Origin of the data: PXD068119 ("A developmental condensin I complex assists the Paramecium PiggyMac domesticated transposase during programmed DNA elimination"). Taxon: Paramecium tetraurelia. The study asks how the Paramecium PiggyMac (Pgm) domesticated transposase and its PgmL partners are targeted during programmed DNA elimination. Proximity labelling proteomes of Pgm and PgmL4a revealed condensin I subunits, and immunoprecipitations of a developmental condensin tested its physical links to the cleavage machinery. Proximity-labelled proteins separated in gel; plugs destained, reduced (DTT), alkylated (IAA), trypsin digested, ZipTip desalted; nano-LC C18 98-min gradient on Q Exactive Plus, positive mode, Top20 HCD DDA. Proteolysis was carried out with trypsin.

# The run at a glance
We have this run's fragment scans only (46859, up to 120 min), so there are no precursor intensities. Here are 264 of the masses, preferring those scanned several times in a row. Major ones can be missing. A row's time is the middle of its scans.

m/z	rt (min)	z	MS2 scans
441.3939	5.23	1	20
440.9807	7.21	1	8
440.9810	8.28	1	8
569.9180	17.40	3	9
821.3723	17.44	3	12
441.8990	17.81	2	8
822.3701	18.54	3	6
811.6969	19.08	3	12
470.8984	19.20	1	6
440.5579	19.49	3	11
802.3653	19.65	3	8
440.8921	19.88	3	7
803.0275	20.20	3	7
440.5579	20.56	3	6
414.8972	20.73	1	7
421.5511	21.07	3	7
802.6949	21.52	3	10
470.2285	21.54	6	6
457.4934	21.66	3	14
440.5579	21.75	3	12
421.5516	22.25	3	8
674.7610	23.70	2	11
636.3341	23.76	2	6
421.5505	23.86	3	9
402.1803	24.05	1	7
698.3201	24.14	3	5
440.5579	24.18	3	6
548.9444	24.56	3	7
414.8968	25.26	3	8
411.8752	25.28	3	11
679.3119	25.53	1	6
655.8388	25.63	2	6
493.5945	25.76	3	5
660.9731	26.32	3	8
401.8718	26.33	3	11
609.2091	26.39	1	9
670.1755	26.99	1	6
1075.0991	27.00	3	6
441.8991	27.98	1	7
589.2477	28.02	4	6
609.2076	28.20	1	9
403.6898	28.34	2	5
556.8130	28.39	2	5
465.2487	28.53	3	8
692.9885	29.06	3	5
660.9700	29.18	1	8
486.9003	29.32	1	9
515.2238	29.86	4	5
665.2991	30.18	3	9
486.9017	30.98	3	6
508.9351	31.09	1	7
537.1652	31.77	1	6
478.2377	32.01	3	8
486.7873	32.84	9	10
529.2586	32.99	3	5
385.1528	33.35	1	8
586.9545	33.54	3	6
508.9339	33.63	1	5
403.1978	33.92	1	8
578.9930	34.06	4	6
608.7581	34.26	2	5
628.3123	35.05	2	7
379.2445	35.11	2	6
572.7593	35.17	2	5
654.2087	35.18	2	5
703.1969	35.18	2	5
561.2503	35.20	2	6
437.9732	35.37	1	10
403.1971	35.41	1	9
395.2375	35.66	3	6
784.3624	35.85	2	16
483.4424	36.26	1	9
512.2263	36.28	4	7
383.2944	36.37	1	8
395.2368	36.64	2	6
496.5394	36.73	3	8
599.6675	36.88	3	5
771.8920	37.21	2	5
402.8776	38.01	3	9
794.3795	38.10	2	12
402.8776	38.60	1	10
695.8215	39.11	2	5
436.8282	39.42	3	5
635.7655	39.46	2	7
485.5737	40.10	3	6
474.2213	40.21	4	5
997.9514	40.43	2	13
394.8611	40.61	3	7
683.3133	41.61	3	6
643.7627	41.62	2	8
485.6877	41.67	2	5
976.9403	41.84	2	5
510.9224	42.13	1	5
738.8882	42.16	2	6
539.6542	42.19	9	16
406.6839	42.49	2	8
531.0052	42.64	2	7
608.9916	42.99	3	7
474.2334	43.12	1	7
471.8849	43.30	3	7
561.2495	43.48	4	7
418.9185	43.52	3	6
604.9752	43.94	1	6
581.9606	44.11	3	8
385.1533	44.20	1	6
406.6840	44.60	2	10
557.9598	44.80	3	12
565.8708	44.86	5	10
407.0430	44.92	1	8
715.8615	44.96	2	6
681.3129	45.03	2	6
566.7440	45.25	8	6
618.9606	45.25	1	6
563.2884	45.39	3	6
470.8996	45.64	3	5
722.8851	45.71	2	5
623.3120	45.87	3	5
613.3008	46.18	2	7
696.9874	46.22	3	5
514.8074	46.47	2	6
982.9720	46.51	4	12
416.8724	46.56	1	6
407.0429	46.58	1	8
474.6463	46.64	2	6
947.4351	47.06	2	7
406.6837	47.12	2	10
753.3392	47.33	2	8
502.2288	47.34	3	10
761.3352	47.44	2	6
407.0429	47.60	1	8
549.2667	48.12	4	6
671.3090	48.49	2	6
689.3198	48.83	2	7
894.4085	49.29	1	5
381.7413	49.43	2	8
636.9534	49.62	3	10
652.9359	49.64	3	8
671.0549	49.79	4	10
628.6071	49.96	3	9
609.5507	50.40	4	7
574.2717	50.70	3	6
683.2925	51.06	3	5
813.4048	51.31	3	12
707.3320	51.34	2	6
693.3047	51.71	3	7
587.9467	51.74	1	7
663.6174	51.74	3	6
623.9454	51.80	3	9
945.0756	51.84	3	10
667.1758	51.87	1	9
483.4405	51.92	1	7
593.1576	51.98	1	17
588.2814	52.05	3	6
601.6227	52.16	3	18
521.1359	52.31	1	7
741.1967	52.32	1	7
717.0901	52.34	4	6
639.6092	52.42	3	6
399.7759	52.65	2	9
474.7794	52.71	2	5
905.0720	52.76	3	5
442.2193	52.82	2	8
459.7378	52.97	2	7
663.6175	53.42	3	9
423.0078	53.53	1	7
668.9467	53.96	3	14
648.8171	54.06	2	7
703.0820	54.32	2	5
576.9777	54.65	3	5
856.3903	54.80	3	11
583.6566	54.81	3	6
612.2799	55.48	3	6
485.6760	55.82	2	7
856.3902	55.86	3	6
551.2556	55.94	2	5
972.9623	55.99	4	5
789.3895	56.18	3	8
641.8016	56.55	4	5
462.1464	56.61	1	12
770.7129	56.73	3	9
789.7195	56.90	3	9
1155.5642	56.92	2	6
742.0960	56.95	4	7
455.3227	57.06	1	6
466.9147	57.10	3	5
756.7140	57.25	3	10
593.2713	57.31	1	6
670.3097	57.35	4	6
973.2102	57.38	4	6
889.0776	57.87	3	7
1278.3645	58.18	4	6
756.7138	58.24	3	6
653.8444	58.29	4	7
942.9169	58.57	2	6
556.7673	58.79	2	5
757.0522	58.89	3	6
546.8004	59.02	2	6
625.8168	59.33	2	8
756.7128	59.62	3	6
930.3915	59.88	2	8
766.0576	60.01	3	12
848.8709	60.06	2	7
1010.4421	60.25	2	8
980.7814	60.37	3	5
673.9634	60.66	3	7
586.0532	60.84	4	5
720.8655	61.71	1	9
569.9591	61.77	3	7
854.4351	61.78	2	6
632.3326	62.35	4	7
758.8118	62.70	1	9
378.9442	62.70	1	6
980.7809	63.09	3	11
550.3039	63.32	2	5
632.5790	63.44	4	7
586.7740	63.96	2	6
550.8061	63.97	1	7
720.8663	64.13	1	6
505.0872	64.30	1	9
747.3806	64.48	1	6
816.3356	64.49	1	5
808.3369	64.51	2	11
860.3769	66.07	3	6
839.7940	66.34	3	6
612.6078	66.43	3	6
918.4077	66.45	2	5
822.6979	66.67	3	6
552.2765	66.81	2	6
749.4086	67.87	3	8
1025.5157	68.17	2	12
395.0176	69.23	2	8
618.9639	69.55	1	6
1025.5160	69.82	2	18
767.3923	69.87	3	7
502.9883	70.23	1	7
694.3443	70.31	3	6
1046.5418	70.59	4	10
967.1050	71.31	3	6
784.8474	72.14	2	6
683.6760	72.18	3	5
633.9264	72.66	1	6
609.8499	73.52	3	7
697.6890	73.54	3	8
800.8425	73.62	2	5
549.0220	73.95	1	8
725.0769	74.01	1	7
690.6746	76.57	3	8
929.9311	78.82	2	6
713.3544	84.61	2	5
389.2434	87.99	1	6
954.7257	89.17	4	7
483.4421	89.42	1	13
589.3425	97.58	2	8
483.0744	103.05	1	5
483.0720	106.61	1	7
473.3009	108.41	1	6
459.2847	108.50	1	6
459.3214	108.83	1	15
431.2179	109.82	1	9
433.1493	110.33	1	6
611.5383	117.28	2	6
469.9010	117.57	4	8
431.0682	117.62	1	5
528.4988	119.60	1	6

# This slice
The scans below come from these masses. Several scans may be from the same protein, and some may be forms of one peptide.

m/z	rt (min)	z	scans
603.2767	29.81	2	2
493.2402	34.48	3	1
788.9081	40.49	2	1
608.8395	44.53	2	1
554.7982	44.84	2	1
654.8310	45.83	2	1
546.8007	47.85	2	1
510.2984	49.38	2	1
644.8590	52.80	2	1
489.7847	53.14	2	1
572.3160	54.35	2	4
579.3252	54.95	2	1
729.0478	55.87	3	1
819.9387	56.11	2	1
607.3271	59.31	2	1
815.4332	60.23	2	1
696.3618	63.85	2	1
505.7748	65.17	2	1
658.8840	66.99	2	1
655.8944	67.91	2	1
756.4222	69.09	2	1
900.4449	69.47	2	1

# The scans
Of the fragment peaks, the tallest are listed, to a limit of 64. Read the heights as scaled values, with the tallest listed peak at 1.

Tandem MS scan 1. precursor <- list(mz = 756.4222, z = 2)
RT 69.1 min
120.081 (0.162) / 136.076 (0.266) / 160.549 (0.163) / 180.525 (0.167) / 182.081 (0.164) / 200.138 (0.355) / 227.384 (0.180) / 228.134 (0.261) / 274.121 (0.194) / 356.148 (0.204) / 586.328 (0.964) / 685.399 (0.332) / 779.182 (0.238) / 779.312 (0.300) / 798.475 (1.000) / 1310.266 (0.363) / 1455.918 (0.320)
Annotation:
y6 586.33
y7 +V 685.40
y8 +L 798.48
b2 +NI 228.13
a2 200.14
int. LC(cam) 274.12
Rank 1: NILC(cam)NVLVPVGASR
Estimated probability: 90%
Next best: none in contention

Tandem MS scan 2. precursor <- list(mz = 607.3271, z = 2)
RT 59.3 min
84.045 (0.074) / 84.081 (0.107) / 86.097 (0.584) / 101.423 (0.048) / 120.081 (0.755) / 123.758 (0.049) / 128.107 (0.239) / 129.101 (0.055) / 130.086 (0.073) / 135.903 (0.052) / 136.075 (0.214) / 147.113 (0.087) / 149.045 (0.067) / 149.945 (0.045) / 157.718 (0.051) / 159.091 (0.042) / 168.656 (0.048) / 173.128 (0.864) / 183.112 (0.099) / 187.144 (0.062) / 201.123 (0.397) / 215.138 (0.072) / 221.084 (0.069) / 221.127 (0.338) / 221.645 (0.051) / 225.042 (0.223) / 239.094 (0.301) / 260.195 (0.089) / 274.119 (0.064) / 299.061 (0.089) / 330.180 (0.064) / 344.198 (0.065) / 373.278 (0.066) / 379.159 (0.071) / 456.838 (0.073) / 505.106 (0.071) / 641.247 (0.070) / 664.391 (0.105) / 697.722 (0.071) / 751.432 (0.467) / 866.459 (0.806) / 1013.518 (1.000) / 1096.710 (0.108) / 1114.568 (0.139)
Annotation:
y1 +K 147.11
y2 +L 260.20
y3 +I 373.28
y6 +GYA 664.39
y7 +S 751.43
y8 +D 866.46
y9 +F 1013.52
y10 +T 1114.57
b2 +VT 201.12
y1-H2O 129.10
y1-NH3 130.09
b2-H2O 183.11
b3-H2O 330.18
a2 173.13
int. SGYA 379.16
imm K-NH3 84.08
imm L/I 86.10
imm F 120.08
imm Y 136.08
Rank 1: VTFDSGYAILK
Estimated probability: 99%
Next best: none in contention

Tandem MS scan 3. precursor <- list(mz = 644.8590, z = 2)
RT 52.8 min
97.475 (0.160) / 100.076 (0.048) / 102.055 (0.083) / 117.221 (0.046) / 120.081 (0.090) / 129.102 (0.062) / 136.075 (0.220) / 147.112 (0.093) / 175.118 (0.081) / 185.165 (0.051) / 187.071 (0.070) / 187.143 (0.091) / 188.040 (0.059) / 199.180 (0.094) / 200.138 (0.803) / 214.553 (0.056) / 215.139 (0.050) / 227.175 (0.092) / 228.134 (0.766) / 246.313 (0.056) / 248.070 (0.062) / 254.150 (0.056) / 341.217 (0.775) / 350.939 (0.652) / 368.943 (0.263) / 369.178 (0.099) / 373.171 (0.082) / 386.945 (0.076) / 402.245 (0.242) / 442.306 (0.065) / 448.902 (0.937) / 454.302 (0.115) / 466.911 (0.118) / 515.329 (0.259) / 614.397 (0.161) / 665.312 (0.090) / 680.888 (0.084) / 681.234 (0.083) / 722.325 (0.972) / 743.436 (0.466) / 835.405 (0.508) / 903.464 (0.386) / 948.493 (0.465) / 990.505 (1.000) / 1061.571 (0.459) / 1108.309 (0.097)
Annotation:
y1 +K 147.11
y6 665.31
y7 +G 722.33
y8 +L 835.41
y9 +L 948.49
y10 +L 1061.57
b2 +NI 228.13
b3 +L 341.22
b4 +L 454.30
y1-H2O 129.10
a2 200.14
int. IL-CO 199.18
int. IL 227.18
Rank 1: NILLLGSTDQSK
Estimated probability: 99%
Next best: none in contention
Further peaks fit a co-eluting peptide: EGISC(cam)EVINLR (2+), giving y1 175.12, b2 187.07, y3 402.25, y4 515.33, y5 614.40, y6 743.44, y7 903.46, y8 990.51

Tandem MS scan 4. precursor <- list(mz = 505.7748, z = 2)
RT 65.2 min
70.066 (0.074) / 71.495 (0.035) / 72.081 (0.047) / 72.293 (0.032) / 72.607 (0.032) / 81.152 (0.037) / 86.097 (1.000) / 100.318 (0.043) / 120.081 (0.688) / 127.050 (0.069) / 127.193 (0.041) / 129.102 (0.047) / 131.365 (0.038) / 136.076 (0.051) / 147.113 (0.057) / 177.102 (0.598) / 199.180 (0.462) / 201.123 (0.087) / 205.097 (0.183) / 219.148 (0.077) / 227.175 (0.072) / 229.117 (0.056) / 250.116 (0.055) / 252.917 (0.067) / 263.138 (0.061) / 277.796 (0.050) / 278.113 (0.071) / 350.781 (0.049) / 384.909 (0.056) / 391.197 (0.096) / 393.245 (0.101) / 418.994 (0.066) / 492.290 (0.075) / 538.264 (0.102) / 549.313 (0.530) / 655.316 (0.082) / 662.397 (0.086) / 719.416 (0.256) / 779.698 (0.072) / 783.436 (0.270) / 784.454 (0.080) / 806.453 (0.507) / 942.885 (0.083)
Annotation:
y4 492.29
y5 +G 549.31
y6 +L 662.40
y7 +G 719.42
y8 +S 806.45
b2 +GF 205.10
a2 177.10
imm L/I 86.10
imm F 120.08
Rank 1: GFSGLGGFLR
Estimated probability: 99%
Next best: none in contention

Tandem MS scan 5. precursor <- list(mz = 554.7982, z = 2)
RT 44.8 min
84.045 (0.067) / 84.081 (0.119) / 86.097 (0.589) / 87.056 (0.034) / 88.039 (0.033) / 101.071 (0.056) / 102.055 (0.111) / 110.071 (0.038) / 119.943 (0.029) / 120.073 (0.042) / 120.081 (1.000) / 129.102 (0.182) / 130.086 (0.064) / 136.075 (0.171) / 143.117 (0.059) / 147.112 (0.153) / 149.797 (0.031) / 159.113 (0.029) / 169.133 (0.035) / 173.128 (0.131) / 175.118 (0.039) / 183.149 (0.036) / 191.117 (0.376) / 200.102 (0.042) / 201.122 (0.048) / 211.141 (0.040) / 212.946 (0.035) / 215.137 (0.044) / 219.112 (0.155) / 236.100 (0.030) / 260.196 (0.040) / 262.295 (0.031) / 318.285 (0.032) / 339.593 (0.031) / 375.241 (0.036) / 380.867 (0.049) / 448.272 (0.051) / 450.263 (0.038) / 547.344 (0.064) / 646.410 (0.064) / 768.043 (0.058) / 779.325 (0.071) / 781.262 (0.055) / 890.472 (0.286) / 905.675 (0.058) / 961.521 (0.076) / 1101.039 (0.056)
Annotation:
y1 +K 147.11
y2 +I 260.20
y4 +ST 448.27
y5 +V 547.34
y6 +V 646.41
y8 +DE 890.47
y9 +A 961.52
b2 +FA 219.11
y1-H2O 129.10
y1-NH3 130.09
a2 191.12
int. TI 215.14
imm E-H2O 84.05
imm K-NH3 84.08
imm L/I 86.10
imm D 88.04
imm E 102.06
imm F 120.08
Rank 1: FADEVVSTIK
Estimated probability: 99%
Next best: none in contention

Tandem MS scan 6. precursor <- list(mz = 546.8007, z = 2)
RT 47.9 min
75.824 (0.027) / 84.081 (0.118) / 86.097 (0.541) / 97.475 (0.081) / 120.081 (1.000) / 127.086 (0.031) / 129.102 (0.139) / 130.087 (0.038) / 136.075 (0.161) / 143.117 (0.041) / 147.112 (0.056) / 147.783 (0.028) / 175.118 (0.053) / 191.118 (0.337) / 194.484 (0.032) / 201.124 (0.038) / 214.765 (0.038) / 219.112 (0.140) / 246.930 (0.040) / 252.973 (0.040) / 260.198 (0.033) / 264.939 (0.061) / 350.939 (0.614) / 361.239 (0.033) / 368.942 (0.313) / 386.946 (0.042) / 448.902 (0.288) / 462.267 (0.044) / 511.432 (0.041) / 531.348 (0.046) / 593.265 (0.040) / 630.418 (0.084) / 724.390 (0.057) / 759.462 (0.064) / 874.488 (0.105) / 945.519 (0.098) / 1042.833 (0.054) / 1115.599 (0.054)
Annotation:
y1 +K 147.11
y2 +I 260.20
y3 +T 361.24
y5 +VA 531.35
y6 +V 630.42
y7 +E 759.46
y8 +D 874.49
y9 +A 945.52
b2 +FA 219.11
y1-H2O 129.10
y1-NH3 130.09
a2 191.12
imm K-NH3 84.08
imm L/I 86.10
imm F 120.08
Rank 1: FADEVVATIK
Estimated probability: 99%
Next best: none in contention

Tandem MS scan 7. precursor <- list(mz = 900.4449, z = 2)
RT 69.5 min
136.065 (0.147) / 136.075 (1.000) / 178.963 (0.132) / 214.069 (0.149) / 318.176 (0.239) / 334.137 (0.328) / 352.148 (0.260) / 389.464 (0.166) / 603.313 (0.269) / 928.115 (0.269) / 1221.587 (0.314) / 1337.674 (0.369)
Annotation:
y3 +NGK 318.18
y6 +DAV 603.31
y11 1221.59
b3 +STY 352.15
b3-H2O 334.14
imm Y 136.08
Rank 1: STYLNTEQFIDAVNGK
Estimated probability: 90%
Next best: none in contention

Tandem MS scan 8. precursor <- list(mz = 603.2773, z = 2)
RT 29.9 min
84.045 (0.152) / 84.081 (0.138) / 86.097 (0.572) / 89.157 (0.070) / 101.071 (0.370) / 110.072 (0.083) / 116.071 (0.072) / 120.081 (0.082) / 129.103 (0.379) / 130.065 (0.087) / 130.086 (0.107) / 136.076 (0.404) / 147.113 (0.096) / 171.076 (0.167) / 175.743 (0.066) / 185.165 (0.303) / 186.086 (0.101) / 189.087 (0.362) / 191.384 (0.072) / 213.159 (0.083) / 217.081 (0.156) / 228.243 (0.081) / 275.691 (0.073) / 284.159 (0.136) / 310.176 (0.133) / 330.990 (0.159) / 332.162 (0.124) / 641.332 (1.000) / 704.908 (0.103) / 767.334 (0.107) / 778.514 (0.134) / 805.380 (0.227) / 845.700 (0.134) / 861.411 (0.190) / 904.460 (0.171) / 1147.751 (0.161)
Annotation:
y1 +K 147.11
y2 +Y 310.18
y5 +PAY 641.33
y7 +GY 861.41
b2 +TD 217.08
y1-H2O 129.10
y1-NH3 130.09
a2 189.09
int. YPA 332.16
imm Q-NH3 84.05
imm K-NH3 84.08
imm Q 101.07
imm Y 136.08
Rank 1: TDQGYPAYYK
Estimated probability: 90%
Next best: none in contention

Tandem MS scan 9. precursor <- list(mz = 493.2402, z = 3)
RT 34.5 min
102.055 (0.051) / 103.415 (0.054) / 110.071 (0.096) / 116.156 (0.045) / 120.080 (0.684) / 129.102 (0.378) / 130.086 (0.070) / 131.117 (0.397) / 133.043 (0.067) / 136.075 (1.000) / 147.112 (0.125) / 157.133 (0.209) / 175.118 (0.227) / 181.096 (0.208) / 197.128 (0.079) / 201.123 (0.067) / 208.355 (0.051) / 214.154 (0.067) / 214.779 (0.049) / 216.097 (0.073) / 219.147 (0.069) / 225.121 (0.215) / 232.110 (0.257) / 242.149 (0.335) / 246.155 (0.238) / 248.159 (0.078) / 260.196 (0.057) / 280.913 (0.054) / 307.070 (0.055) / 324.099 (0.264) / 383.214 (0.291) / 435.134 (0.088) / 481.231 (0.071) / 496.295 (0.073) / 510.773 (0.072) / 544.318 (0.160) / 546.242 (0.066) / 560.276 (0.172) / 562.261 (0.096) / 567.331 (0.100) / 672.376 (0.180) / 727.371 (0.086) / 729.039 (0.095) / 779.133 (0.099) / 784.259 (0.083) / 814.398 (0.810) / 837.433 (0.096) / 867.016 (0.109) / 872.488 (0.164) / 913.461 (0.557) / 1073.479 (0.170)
Annotation:
y1 +R 175.12
y2 +A 246.16
y3 +H 383.21
y4 +I 496.30
y5 +A 567.33
y6 +C(cam) 727.37
y7 +S 814.40
y8 +V 913.46
y9 +C(cam) 1073.48
b2 +LQ 242.15
b2-NH3 225.12
a2 214.15
int. YC(cam) 324.10
imm H 110.07
imm C(cam) 133.04
imm Y 136.08
Rank 1: LQYC(cam)VSC(cam)AIHAR
Estimated probability: 99%
Next best: none in contention

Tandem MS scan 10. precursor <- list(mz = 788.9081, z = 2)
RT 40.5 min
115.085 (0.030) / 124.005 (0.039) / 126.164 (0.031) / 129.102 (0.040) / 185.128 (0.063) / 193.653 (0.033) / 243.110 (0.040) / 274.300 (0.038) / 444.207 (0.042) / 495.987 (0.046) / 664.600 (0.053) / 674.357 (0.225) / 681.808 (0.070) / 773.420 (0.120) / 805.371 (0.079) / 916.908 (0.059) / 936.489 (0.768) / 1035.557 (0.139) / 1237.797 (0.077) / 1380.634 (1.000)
Annotation:
y7 674.36
y8 +V 773.42
y9 +Y 936.49
y10 +V 1035.56
b2 +AL 185.13
int. NQ 243.11
Rank 1: ALDNQVYVASAQAAR
Estimated probability: 90%
Next best: none in contention

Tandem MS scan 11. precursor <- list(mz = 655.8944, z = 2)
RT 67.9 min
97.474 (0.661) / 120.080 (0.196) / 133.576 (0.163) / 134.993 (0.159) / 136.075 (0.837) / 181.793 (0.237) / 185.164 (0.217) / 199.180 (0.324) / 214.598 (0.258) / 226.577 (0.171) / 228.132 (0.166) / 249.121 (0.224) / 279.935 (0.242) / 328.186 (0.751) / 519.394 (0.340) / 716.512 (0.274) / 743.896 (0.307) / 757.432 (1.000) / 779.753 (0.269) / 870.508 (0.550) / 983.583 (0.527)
Annotation:
y7 757.43
y8 +I 870.51
y9 +L 983.58
b3 +LDV 328.19
Rank 1: LDVLINNAGILR
Estimated probability: 90%
Next best: none in contention

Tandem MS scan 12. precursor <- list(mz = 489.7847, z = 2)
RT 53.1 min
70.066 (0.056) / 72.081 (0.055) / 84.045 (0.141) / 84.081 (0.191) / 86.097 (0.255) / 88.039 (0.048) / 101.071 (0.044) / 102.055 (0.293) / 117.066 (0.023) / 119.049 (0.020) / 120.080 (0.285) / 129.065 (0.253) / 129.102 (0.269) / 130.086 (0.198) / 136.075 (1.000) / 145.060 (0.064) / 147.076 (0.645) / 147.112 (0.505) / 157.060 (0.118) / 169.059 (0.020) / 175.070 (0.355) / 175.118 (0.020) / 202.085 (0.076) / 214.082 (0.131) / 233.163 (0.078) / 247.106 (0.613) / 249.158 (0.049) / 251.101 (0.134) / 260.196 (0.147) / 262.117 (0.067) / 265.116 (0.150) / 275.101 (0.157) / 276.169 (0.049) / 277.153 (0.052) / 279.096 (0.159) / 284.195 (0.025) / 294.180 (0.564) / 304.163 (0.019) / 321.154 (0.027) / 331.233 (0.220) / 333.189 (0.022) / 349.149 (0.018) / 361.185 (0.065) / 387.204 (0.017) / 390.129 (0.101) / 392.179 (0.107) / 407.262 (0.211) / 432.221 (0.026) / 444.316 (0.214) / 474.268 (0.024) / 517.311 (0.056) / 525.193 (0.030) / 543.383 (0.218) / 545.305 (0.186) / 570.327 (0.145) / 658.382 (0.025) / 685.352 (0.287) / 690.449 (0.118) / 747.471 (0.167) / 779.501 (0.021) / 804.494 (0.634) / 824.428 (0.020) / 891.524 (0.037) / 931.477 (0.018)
Annotation:
y1 +K 147.11
y2 +L 260.20
y3 +A 331.23
y4 +L 444.32
y5 +V 543.38
y6 +F 690.45
y7 +G 747.47
y8 +G 804.49
y9 +S 891.52
b2 +SS 175.07
y1-H2O 129.10
y1-NH3 130.09
b2-H2O 157.06
b3-H2O 214.08
a2 147.08
int. SG-CO 117.07
int. SG 145.06
int. GGF 262.12
int. VLA 284.20
int. GFV 304.16
int. SGGF 349.15
int. GGFV 361.19
imm V 72.08
imm K-NH3 84.08
imm L/I 86.10
imm F 120.08
Rank 1: SSGGFVLALK
Estimated probability: 99%
Next best: none in contention

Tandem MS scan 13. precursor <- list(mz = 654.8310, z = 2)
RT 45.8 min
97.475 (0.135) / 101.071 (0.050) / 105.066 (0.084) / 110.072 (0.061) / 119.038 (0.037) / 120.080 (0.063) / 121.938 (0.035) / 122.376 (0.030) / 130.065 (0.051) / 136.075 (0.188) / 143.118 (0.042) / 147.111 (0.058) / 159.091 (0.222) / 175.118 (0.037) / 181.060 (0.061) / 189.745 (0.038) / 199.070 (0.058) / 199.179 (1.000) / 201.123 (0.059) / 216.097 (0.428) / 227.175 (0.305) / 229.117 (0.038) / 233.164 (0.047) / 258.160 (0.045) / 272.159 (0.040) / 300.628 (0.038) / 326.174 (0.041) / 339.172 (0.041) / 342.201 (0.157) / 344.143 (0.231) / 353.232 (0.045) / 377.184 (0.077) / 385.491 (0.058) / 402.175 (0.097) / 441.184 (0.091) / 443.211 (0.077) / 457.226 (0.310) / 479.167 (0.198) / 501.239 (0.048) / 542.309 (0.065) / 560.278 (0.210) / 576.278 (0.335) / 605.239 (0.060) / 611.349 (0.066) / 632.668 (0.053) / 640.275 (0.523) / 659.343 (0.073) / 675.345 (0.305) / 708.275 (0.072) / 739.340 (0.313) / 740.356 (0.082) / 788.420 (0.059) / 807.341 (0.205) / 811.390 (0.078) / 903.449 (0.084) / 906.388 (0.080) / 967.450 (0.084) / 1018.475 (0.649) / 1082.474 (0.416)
Annotation:
y1 +K 147.11
y3 +M(ox)M(ox) 441.18
y5 +AQ 640.28
y6 +V 739.34
y8 +DL 967.45
y9 +D 1082.47
b2 +LI 227.18
b3 +D 342.20
b4 +D 457.23
y3-CH4SO 377.18
y5-CH4SO 576.28
y6-CH4SO 675.35
y8-CH4SO 903.45
y9-CH4SO 1018.48
a2 199.18
int. IDD 344.14
int. DDLV 443.21
imm Q 101.07
Rank 1: LIDDLVAQM(ox)M(ox)K
Estimated probability: 99%
Next best: none in contention

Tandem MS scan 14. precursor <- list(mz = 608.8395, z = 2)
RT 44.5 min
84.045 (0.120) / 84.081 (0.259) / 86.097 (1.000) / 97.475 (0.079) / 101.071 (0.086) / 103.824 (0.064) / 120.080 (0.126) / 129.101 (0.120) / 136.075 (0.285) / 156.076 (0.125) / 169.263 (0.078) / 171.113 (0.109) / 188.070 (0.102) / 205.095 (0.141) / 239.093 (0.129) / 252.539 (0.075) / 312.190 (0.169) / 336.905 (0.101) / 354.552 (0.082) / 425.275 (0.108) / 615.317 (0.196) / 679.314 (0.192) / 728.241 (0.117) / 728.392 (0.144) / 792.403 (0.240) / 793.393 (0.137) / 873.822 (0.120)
Annotation:
y7 679.31
y8 +L 792.40
b3 +TPI 312.19
b4 +L 425.28
y7-CH4SO 615.32
a2 171.11
imm L/I 86.10
Rank 1: TPILLGATAGM(ox)R
Estimated probability: 90%
Next best: none in contention

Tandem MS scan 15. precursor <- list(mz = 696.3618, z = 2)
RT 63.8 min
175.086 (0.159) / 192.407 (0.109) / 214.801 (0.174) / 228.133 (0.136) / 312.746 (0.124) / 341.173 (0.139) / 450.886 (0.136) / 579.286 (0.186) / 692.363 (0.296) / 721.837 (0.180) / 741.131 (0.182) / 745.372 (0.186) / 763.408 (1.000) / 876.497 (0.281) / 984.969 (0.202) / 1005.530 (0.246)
Annotation:
y4 579.29
y5 +L 692.36
y6 +A 763.41
y7 +I 876.50
y8 +E 1005.53
Rank 1: LSDAEIALEQFR
Estimated probability: 90%
Next best: none in contention

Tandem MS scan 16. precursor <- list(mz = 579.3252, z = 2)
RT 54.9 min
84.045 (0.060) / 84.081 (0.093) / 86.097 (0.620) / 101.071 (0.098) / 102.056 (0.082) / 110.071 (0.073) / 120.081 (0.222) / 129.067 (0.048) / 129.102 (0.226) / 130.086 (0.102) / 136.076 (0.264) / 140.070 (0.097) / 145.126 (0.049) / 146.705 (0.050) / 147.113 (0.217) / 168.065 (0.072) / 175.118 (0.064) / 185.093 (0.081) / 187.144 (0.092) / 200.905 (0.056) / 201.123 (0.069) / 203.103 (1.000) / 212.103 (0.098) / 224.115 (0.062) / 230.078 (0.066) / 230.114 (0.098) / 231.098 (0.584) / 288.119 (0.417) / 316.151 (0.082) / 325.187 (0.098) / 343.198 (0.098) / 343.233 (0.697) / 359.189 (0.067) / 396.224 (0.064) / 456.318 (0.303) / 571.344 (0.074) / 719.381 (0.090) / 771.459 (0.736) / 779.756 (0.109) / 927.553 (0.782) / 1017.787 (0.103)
Annotation:
y1 +K 147.11
y3 +PV 343.23
y4 +L 456.32
y5 +D 571.34
y7 +SL 771.46
y9 +GV 927.55
b2 +TE 231.10
b3 +G 288.12
y1-H2O 129.10
y1-NH3 130.09
a2 203.10
int. SL 201.12
int. SLD 316.15
imm E-H2O 84.05
imm K-NH3 84.08
imm L/I 86.10
imm E 102.06
Rank 1: TEGVSLDLPVK
Estimated probability: 99%
Next best: none in contention

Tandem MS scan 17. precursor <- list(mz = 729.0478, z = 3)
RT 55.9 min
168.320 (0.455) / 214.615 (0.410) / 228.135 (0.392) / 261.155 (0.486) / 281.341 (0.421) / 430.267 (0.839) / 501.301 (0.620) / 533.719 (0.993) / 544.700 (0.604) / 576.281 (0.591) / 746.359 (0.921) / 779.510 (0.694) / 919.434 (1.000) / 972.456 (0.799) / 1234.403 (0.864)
Annotation:
y4 430.27
y5 +A 501.30
b2 +LF 261.16
b6 746.36
b8 +PE 972.46
Rank 1: LFHYANPEIEITQQAPSVK
Estimated probability: 90%
Next best: none in contention

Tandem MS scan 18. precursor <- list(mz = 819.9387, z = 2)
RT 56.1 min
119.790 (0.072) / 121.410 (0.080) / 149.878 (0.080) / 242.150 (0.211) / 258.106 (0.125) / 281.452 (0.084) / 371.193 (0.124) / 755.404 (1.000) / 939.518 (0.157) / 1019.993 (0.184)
Annotation:
y7 755.40
y9 +AI 939.52
b2 +IQ 242.15
b3 +E 371.19
int. QE 258.11
Rank 1: IQELSEAIPTGEVPR
Estimated probability: 90%
Next best: none in contention

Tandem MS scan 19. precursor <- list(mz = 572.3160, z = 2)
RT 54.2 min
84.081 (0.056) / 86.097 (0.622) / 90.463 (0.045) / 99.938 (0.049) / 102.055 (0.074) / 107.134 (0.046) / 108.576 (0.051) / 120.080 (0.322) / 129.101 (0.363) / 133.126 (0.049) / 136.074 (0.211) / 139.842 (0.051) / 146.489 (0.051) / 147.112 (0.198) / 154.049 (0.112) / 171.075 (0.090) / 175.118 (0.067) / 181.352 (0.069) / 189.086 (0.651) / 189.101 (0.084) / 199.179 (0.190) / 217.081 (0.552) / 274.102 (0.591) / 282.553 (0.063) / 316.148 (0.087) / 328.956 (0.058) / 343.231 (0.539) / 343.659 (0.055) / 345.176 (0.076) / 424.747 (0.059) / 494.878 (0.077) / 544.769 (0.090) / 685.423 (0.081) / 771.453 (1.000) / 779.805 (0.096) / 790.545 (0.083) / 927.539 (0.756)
Annotation:
y1 +K 147.11
y3 +PV 343.23
y7 771.45
y9 +GV 927.54
b2 +SE 217.08
b3 +G 274.10
y1-H2O 129.10
a2 189.09
int. SLD 316.15
imm K-NH3 84.08
imm L/I 86.10
imm E 102.06
Rank 1: SEGVSLDLPVK
Estimated probability: 98%
Next best: none in contention

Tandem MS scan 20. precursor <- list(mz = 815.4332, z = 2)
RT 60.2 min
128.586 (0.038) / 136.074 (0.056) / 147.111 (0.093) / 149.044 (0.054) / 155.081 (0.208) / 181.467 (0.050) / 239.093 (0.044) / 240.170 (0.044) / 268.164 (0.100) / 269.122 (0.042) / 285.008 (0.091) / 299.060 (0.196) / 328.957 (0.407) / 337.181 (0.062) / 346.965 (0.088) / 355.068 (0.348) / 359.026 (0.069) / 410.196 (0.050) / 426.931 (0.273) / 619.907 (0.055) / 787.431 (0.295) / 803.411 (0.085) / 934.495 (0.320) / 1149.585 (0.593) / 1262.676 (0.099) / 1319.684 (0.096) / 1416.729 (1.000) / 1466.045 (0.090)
Annotation:
y1 +K 147.11
y8 787.43
y9 +F 934.50
y11 +SQ 1149.59
y12 +I 1262.68
y13 +G 1319.68
y14 +P 1416.73
int. PG 155.08
int. PGI 268.16
int. NPG 269.12
Rank 1: VNPGISQFGDNIAGIK
Estimated probability: 90%
Next best: none in contention

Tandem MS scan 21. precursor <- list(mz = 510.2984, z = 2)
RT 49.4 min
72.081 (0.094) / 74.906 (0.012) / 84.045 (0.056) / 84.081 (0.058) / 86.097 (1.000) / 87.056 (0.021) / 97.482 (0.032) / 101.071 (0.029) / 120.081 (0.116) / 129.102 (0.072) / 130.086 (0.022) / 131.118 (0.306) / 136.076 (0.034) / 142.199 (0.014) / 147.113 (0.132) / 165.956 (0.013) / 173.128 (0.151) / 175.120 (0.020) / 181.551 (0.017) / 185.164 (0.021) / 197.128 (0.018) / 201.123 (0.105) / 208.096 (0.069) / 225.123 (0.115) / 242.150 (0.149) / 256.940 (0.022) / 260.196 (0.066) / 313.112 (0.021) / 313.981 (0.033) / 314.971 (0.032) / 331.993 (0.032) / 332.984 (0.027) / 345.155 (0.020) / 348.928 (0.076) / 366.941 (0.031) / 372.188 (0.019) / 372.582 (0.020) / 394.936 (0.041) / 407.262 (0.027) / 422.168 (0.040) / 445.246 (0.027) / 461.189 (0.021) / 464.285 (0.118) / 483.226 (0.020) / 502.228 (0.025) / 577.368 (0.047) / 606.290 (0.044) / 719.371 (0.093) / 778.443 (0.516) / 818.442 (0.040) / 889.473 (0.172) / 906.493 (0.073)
Annotation:
y1 +K 147.11
y2 +L 260.20
y3 +F 407.26
y4 +G 464.29
y5 +L 577.37
y7 +SN 778.44
y8 +Q 906.49
b2 +LQ 242.15
y1-H2O 129.10
y1-NH3 130.09
y8-NH3 889.47
y8-NH3^2 445.25
b2-NH3 225.12
int. SNLG 372.19
imm Q-NH3 84.05
imm K-NH3 84.08
imm L/I 86.10
imm N 87.06
imm Q 101.07
imm F 120.08
Rank 1: LQSNLGFLK
Estimated probability: 99%
Next best: none in contention

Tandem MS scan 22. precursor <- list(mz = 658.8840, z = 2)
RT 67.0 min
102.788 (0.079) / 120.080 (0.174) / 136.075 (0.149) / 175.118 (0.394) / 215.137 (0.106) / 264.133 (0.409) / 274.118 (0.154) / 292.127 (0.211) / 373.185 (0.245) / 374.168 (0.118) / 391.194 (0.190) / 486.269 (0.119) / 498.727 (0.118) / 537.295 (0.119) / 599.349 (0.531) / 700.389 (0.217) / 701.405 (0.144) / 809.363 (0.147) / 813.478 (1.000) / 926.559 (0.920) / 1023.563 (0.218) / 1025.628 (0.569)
Annotation:
y1 +R 175.12
y5 599.35
y6 +T 700.39
y7 +L 813.48
y8 +I 926.56
y9 +V 1025.63
b2 +QY 292.13
b3 +V 391.19
b2-H2O 274.12
b3-H2O 373.19
b3-NH3 374.17
b4-H2O 486.27
a2 264.13
int. LT 215.14
imm Y 136.08
Rank 1: QYVILTPVLDR
Estimated probability: 99%
Next best: none in contention

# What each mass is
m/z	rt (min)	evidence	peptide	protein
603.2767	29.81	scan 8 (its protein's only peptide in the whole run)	TDQGYPAYYK	Papain family cysteine protease (A0EI50) (rests on one peptide)
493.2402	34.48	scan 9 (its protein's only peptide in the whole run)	LQYC(cam)VSC(cam)AIHAR	40S ribosomal protein S26 (A0BJM5) (rests on one peptide)
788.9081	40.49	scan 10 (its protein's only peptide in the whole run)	ALDNQVYVASAQAAR	CN hydrolase domain-containing protein (A0BLB1) (rests on one peptide)
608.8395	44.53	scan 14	TPILLGATAGM(ox)R	Uncharacterized protein (A0BRV3)
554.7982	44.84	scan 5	FADEVVSTIK	a variant or close relative of Ketoreductase domain-containing protein (A0CR68)
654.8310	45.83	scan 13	LIDDLVAQM(ox)M(ox)K	Isocitrate dehydrogenase [NADP] (A0BPK2)
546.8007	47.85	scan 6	FADEVVATIK	Ketoreductase domain-containing protein (A0CR68)
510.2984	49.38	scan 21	LQSNLGFLK	Isocitrate dehydrogenase [NADP] (A0BPK2)
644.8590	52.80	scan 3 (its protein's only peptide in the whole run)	NILLLGSTDQSK	Dolichyl-diphosphooligosaccharide--protein glycosyltransferase 48 kDa subunit (A0BIA9) (rests on one peptide)
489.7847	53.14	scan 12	SSGGFVLALK	Isocitrate dehydrogenase [NADP] (A0BPK2)
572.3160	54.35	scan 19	SEGVSLDLPVK	a variant or close relative of Ketoreductase domain-containing protein (A0CR68)
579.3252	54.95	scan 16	TEGVSLDLPVK	Ketoreductase domain-containing protein (A0CR68)
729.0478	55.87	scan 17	LFHYANPEIEITQQAPSVK	Uncharacterized protein (A0BRV3)
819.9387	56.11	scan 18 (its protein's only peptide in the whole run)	IQELSEAIPTGEVPR	DNA replication licensing factor MCM5 (A0BS22) (rests on one peptide)
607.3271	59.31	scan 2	VTFDSGYAILK	Isocitrate dehydrogenase [NADP] (A0BPK2)
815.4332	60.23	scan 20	VNPGISQFGDNIAGIK	Uncharacterized protein (A0BRV3)
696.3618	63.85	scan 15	LSDAEIALEQFR	eRF1-2
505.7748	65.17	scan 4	GFSGLGGFLR	eRF1-2
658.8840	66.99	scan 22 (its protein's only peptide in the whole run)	QYVILTPVLDR	EGF-like domain-containing protein (A0CXP9) (rests on one peptide)
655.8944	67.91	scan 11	LDVLINNAGILR	Ketoreductase domain-containing protein (A0CR68)
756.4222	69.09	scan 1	NILC(cam)NVLVPVGASR	Ketoreductase domain-containing protein (A0CR68)
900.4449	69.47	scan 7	STYLNTEQFIDAVNGK	Isocitrate dehydrogenase [NADP] (A0BPK2)

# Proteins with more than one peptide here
- Scans 1, 5, 6, 11, 16 and 19: 6 peptides of Ketoreductase domain-containing protein (GSPATT00009600001, A0CR68) or of its close relatives.
- Scans 2, 7, 12, 13 and 21: 5 peptides of Isocitrate dehydrogenase [NADP] (GSPATT00005218001, A0BPK2). These scans cover residues 69-79, 262-282 and 399-423 of its 423 residues.
- Scans 4 and 15: 2 peptides of Eukaryotic peptide chain release factor subunit 1 (eRF1-2, Q965E6). These scans cover residues 5-16 and 406-415 of its 437 residues.
- Scans 14, 17 and 20: 3 peptides of Uncharacterized protein (GSPATT00031501001, A0BRV3). These scans cover residues 140-174 and 196-207 of its 550 residues.